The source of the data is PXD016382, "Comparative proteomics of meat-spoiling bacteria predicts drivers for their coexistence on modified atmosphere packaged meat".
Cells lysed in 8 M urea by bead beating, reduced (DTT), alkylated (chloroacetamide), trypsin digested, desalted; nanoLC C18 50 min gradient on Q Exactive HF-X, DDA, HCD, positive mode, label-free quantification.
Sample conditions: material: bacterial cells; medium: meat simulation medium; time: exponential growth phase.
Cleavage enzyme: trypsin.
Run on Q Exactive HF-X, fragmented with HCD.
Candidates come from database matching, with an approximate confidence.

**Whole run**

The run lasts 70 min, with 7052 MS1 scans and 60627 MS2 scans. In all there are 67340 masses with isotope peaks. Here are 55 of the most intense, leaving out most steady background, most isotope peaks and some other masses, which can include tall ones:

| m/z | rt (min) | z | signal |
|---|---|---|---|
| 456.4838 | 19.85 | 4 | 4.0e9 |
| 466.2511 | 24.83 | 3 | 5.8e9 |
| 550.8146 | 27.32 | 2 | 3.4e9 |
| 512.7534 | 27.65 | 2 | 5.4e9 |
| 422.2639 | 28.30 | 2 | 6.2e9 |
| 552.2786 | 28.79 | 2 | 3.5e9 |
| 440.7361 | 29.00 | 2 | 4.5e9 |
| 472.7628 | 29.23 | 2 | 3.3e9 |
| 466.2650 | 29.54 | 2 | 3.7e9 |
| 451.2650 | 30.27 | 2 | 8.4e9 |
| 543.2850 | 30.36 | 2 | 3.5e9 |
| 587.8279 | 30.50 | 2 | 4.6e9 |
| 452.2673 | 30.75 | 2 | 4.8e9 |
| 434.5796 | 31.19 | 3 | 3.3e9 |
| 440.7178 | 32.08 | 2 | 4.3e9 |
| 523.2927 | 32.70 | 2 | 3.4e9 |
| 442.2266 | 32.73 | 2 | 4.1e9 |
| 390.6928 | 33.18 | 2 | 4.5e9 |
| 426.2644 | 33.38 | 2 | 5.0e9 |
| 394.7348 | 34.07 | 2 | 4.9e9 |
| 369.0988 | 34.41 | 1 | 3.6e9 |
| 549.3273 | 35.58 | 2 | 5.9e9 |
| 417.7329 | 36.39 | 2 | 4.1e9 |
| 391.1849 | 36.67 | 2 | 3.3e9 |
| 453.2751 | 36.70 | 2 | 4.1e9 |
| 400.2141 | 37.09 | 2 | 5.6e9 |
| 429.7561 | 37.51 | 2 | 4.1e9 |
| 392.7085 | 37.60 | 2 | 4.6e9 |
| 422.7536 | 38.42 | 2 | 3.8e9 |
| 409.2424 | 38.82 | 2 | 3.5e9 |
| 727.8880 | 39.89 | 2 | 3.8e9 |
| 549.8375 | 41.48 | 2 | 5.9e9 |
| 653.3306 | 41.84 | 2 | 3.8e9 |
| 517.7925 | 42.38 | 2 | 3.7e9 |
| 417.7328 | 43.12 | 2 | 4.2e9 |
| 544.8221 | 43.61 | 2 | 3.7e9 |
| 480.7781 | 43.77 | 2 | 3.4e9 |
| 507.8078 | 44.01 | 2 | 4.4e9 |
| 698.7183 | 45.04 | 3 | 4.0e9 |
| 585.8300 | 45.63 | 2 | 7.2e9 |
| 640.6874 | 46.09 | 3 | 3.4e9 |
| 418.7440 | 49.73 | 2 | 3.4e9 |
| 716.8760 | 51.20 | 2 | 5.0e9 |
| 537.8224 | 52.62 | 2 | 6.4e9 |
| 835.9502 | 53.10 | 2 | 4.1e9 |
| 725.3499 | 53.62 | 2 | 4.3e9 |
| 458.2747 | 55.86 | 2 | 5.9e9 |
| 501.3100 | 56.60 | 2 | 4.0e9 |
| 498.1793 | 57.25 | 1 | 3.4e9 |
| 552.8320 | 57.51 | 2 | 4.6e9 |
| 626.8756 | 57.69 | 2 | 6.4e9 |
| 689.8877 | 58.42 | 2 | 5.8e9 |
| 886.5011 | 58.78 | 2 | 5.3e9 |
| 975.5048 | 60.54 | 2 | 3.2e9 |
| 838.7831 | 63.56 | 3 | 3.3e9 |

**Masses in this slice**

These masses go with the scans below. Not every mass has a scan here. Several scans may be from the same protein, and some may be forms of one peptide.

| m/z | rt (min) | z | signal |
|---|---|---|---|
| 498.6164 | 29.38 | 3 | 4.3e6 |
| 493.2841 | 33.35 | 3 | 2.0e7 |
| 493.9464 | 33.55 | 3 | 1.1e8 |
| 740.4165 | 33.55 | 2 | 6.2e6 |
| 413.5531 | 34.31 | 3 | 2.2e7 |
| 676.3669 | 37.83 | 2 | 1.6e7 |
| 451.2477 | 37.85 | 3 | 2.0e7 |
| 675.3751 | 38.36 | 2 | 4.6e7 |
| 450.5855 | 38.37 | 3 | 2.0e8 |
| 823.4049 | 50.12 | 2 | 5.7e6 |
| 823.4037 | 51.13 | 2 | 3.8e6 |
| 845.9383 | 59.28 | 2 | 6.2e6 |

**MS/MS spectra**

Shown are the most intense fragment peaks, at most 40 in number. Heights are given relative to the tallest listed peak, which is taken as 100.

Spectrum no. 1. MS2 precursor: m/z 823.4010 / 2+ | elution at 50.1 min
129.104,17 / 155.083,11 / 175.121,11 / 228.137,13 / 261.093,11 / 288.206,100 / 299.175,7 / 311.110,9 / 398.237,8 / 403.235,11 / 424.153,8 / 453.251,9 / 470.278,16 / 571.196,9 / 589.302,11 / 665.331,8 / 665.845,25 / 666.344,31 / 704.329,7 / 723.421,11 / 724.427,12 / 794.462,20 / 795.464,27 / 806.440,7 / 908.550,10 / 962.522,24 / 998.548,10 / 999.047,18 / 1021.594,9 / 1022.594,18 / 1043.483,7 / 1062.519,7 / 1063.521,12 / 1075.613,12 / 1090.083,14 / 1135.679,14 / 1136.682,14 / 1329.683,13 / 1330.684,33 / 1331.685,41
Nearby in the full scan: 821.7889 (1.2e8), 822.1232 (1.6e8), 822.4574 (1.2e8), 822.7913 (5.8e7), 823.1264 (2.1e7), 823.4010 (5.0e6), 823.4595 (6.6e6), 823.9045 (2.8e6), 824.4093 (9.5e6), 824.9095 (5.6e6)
Peptide call: MEYM(ox)IGVDLGTTATK [strong, 90%]
Source protein: Gluconokinase (gntK, A0AB35G0H5)
Ion assignments:
806.44 → y8
453.25 → y9²⁺
962.52 → y10
1075.61 → y11
261.09 → b2
424.15 → b3
571.20 → b4
129.10 → y1-H2O

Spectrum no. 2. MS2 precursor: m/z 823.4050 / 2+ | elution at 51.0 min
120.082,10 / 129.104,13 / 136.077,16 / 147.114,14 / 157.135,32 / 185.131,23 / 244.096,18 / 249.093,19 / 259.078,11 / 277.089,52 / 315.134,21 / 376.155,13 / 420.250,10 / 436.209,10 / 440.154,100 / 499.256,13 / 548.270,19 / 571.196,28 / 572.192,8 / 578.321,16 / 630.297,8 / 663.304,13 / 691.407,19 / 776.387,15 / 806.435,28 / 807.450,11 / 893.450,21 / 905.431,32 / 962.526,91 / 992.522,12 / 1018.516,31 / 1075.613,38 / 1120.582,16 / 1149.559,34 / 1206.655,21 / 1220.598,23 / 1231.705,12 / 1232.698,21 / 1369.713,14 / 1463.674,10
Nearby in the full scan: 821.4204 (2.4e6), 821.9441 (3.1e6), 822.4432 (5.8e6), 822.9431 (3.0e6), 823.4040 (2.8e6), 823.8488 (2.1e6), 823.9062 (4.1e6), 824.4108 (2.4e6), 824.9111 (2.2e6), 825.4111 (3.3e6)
Same precursor as scan 1. A modification may sit on another residue here, which would move the fragments between the two sites. Recurring here: scan 1's b4, y8, y10 and y11.
Peptide call: M(ox)EYMIGVDLGTTATK [very strong, 99%]
Source protein: Gluconokinase (gntK, A0AB35G0H5)
Ion assignments:
147.11 → y1
420.25 → y4
578.32 → y6
691.41 → y7
806.44 → y8
962.53 → y10
1075.61 → y11
1206.66 → y12
1369.71 → y13
277.09 → b2
440.15 → b3
571.20 → b4
129.10 → y1-H2O
259.08 → b2-H2O
376.16 → b3-CH4SO
249.09 → a2
136.08 → immonium Y
Looks chimeric with: AIDQAMIELDGTENK/2 at m/z 824.40, with b2 185.13, b5 499.26, y5 548.27, b6 630.30, y6 663.30, y7 776.39, y8 905.43, y9 1018.52, y10 1149.56, y11 1220.60

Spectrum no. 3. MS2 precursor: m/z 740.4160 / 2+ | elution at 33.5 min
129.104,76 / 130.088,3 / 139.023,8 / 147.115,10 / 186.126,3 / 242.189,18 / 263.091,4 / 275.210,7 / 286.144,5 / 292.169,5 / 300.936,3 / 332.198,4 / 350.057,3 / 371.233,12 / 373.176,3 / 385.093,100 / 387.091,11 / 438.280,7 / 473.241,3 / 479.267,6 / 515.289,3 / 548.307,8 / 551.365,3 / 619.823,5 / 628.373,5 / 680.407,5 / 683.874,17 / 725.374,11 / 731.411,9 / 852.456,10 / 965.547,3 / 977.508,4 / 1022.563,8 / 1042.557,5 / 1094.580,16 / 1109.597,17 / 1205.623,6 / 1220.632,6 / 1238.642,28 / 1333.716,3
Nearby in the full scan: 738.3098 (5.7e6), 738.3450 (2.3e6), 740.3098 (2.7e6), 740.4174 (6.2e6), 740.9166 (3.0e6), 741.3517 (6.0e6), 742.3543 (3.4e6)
Peptide call: LKESGLGDEIYKK [weak, 50%]; or LKESGIGDEIYKK [weak, 50%]
I/L variants: identical fragment masses.
Source protein: Gluconokinase (gntK, A0AB35G0H5)
Ion assignments under the best match:
147.12 → y1
275.21 → y2
438.28 → y3
551.37 → y4
680.41 → y5
852.46 → y7
965.55 → y8
1022.56 → y9
1109.60 → y10
1238.64 → y11
619.82 → y11²⁺
683.87 → y12²⁺
242.19 → b2
371.23 → b3
515.29 → b5
628.37 → b6
1042.56 → b10
1205.62 → b11
1333.72 → b12
129.10 → y1-H2O
130.09 → y1-NH3
1220.63 → y11-H2O
731.41 → prec-H2O²⁺
286.14 → LGD internal

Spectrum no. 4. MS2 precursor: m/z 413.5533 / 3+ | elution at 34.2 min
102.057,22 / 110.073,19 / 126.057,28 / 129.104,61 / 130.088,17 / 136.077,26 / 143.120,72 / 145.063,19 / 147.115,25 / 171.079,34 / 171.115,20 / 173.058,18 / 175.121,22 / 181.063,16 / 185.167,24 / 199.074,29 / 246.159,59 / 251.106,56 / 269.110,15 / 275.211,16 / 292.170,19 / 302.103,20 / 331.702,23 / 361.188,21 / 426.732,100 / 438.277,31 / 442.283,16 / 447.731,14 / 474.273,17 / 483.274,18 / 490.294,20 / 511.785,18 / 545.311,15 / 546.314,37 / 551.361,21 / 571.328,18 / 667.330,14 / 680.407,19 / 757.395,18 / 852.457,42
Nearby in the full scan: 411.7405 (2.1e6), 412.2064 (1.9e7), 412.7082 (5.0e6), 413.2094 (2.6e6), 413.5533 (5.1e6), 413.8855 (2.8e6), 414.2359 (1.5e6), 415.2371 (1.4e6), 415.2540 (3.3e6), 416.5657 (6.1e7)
Peptide call: ESGLGDEIYKK [weak, 50%]; or ESGIGDEIYKK [weak, 50%]
I/L variants: identical fragment masses.
Source protein: Gluconokinase (gntK, A0AB35G0H5)
Ion assignments under the best match:
147.12 → y1
275.21 → y2
438.28 → y3
551.36 → y4
680.41 → y5
852.46 → y7
426.73 → y7²⁺
483.27 → y8²⁺
511.79 → y9²⁺
129.10 → y1-H2O
130.09 → y1-NH3
331.70 → y5-H2O²⁺
474.27 → y8-H2O²⁺
199.07 → b2-H2O
102.06 → a1
302.10 → GDE internal
136.08 → immonium Y

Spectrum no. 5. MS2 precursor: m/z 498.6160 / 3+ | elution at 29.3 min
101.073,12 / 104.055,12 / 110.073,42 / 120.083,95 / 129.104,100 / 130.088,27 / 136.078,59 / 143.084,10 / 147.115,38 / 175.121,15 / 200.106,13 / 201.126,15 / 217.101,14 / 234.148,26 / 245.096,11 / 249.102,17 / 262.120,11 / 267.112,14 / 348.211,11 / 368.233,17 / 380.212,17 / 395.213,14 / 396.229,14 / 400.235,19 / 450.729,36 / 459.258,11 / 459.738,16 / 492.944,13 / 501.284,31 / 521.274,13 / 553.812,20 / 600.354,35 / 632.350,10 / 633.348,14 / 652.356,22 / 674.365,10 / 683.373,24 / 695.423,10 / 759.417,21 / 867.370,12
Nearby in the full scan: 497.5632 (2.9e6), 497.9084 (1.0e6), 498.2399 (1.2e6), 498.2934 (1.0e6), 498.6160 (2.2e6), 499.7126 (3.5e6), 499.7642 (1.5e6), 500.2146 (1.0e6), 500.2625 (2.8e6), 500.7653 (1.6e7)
Peptide call: KTGTPIHPM(ox)APLSK [strong, 90%]
Source protein: Gluconokinase (gntK, A0AB35G0H5)
Ion assignments:
147.12 → y1
234.15 → y2
759.42 → y7
380.21 → y7²⁺
553.81 → y10²⁺
683.37 → y13²⁺
674.37 → b13²⁺
129.10 → y1-H2O
130.09 → y1-NH3
695.42 → y7-CH4SO
348.21 → y7-CH4SO²⁺
492.94 → prec-NH3³⁺
104.06 → immonium M
110.07 → immonium H

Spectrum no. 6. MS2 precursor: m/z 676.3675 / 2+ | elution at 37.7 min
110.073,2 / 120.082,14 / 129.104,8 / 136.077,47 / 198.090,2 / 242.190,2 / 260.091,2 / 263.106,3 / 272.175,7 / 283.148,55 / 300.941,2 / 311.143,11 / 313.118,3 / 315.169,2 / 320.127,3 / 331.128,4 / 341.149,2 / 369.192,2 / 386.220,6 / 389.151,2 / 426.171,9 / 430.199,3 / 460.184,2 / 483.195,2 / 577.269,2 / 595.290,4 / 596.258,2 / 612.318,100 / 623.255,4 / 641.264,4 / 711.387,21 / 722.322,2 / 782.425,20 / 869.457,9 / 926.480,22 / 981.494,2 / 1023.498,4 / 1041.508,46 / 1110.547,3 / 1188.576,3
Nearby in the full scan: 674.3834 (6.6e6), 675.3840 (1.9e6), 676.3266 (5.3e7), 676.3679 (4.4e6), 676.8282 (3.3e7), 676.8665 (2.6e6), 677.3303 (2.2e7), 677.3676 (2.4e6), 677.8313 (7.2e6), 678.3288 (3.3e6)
Peptide call: LKESGLGDEIYK [very weak, 30%]; or LKESGIGDEIYK [very weak, 30%]; or something else [weak, 40%]
I/L variants: identical fragment masses.
Source protein: Gluconokinase (gntK, A0AB35G0H5), if the peptide is right
Ion assignments under the best match:
981.49 → y9
1110.55 → y10
242.19 → b2
129.10 → y1-H2O
1188.58 → b11-NH3
136.08 → immonium Y

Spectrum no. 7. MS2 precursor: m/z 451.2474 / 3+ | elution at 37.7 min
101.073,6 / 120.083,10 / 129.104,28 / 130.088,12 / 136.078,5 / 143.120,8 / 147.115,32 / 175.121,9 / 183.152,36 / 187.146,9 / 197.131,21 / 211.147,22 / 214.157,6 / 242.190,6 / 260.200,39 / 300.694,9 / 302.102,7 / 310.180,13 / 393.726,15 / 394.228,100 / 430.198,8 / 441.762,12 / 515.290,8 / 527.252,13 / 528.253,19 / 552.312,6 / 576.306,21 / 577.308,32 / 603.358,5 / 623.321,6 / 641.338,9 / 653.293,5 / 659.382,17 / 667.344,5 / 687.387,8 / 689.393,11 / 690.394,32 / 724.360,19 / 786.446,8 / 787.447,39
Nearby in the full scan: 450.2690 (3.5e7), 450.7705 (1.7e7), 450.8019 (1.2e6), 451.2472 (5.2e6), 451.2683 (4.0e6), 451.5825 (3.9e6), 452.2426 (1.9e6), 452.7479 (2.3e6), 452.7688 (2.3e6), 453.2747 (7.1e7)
Peptide call: LKESGLGDEIYK [weak, 45%]; or LKESGIGDEIYK [weak, 45%]
I/L variants: identical fragment masses.
Source protein: Gluconokinase (gntK, A0AB35G0H5)
Ion assignments under the best match:
147.12 → y1
310.18 → y2
552.31 → y4
667.34 → y5
724.36 → y6
242.19 → b2
515.29 → b5
129.10 → y1-H2O
130.09 → y1-NH3
136.08 → immonium Y

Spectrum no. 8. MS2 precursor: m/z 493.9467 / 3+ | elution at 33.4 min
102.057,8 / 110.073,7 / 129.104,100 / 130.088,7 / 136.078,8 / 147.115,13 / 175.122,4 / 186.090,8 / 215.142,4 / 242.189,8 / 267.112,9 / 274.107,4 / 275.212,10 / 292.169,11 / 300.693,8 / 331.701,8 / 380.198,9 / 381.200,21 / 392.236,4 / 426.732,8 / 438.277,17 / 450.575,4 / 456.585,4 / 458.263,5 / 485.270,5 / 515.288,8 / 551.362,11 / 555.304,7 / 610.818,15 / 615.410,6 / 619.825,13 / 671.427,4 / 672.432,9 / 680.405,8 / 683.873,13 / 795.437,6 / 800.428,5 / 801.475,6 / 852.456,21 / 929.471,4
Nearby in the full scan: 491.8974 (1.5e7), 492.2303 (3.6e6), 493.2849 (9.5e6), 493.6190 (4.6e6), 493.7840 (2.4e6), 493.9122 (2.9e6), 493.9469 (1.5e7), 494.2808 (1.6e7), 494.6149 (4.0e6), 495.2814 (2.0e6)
Peptide call: LKESGLGDEIYKK [weak, 50%]; or LKESGIGDEIYKK [weak, 50%]
I/L variants: identical fragment masses.
Source protein: Gluconokinase (gntK, A0AB35G0H5)
Ion assignments under the best match:
147.12 → y1
275.21 → y2
438.28 → y3
551.36 → y4
680.41 → y5
795.44 → y6
852.46 → y7
426.73 → y7²⁺
555.30 → y10²⁺
619.83 → y11²⁺
683.87 → y12²⁺
242.19 → b2
458.26 → b4
515.29 → b5
800.43 → b8
929.47 → b9
129.10 → y1-H2O
130.09 → y1-NH3
331.70 → y5-H2O²⁺
610.82 → y11-H2O²⁺
274.11 → ESG internal
292.17 → YK internal
102.06 → immonium E
136.08 → immonium Y

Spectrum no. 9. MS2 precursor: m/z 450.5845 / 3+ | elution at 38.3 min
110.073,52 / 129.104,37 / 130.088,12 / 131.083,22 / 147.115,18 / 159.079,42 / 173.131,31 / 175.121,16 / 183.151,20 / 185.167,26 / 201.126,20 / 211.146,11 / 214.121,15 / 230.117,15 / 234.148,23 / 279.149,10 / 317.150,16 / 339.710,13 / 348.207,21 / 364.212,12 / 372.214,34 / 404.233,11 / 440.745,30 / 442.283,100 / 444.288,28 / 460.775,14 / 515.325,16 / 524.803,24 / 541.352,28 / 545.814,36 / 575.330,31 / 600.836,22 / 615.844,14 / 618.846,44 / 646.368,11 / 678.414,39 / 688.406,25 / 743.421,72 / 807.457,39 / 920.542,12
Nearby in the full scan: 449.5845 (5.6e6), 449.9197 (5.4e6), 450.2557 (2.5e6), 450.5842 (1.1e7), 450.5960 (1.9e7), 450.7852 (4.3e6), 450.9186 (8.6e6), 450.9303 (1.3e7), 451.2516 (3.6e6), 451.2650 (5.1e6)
Peptide call: TGTPIHPMAPLSK [very strong, 99%]
Source protein: Gluconokinase (gntK, A0AB35G0H5)
Ion assignments:
147.12 → y1
234.15 → y2
444.29 → y4
515.33 → y5
646.37 → y6
743.42 → y7
372.21 → y7²⁺
440.75 → y8²⁺
545.81 → y10²⁺
364.21 → y10³⁺
159.08 → b2
129.10 → y1-H2O
130.09 → y1-NH3
615.84 → y12-H2O²⁺
131.08 → a2
348.21 → PIH internal
110.07 → immonium H
Looks chimeric with: ISTGAIEHVPVAR/3 at m/z 450.60, with y1 175.12, b2 201.13, y4 442.28, y5 541.35, y6 678.41, y7 807.46, y8 920.54

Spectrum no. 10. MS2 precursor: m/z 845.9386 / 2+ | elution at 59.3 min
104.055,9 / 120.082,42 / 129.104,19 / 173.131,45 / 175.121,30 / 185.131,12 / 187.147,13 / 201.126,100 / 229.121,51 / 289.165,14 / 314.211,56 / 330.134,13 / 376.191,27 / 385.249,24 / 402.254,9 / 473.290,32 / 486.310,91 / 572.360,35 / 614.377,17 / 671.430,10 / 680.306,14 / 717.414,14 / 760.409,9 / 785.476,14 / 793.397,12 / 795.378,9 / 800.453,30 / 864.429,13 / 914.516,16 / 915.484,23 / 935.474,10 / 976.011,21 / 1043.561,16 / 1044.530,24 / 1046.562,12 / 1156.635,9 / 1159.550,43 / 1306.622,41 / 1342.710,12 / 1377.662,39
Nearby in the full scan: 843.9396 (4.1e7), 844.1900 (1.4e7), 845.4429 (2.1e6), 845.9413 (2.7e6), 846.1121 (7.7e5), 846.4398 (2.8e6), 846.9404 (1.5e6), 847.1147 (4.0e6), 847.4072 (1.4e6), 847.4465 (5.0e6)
Peptide call: SLIAFDEDWQPLTR [very strong, 99%]
Source protein: Gluconokinase (gntK, A0AB35G0H5)
Ion assignments:
175.12 → y1
486.31 → y4
800.45 → y6
915.48 → y7
1044.53 → y8
1159.55 → y9
1306.62 → y10
1377.66 → y11
201.13 → b2
314.21 → b3
385.25 → b4
173.13 → a2
185.13 → IA internal
120.08 → immonium F

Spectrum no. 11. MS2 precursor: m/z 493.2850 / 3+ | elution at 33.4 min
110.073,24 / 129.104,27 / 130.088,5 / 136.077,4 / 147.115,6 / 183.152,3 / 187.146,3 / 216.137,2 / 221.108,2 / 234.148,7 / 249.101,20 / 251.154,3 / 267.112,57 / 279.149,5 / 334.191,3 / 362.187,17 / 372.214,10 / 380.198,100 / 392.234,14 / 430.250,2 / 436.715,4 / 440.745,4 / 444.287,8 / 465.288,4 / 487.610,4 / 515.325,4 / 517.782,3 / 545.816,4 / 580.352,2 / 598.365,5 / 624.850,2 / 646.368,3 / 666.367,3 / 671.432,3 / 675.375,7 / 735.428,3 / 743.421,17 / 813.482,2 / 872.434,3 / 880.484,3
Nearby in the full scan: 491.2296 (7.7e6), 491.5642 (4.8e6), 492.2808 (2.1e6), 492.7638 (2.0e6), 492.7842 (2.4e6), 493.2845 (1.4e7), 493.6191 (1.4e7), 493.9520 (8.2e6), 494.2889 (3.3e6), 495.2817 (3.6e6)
Relative to scan 5, the neutral mass is about 15.99 Da lighter. Recurring here: scan 5's y1 and y2. Moved by the same mass, divided by the ion's charge: scan 5's b13²⁺ to 666.37, y7 to 743.42, y7²⁺ to 372.21, y10²⁺ to 545.82, y13²⁺ to 675.38.
Peptide call: KTGTPIHPMAPLSK [very strong, 99%]
Source protein: Gluconokinase (gntK, A0AB35G0H5)
Ion assignments:
147.12 → y1
234.15 → y2
444.29 → y4
515.33 → y5
646.37 → y6
743.42 → y7
372.21 → y7²⁺
880.48 → y8
440.75 → y8²⁺
545.82 → y10²⁺
624.85 → y12²⁺
675.38 → y13²⁺
598.37 → b6
735.43 → b7
517.78 → b10²⁺
666.37 → b13²⁺
129.10 → y1-H2O
130.09 → y1-NH3
216.14 → y2-H2O
580.35 → b6-H2O
487.61 → prec-NH3³⁺
110.07 → immonium H

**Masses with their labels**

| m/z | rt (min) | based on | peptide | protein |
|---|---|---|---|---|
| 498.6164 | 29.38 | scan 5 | KTGTPIHPM(ox)APLSK | gntK |
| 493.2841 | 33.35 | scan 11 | KTGTPIHPMAPLSK | gntK |
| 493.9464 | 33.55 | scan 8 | LKESGLGDEIYKK (I or L uncertain) | gntK |
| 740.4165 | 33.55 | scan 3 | LKESGLGDEIYKK (I or L uncertain) | gntK |
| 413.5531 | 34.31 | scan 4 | ESGLGDEIYKK (I or L uncertain) | gntK |
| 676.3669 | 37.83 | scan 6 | LKESGLGDEIYK (only a guess) | gntK, if the peptide is right |
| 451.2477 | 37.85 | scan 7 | LKESGLGDEIYK (I or L uncertain) | gntK |
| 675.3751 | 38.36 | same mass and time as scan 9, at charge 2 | TGTPIHPMAPLSK | gntK |
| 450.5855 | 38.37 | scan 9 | TGTPIHPMAPLSK | gntK |
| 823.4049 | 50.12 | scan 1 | MEYM(ox)IGVDLGTTATK | gntK |
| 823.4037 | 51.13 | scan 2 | M(ox)EYMIGVDLGTTATK | gntK |
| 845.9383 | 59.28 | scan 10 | SLIAFDEDWQPLTR | gntK |

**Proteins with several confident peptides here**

- Scans 1, 2, 3, 4, 5, 7, 8, 9, 10 and 11: 7 peptides of Gluconokinase (gntK, A0AB35G0H5). These scans cover residues 1-15, 84-97 and 113-138 of its 512 residues. Scan 6 may belong here too.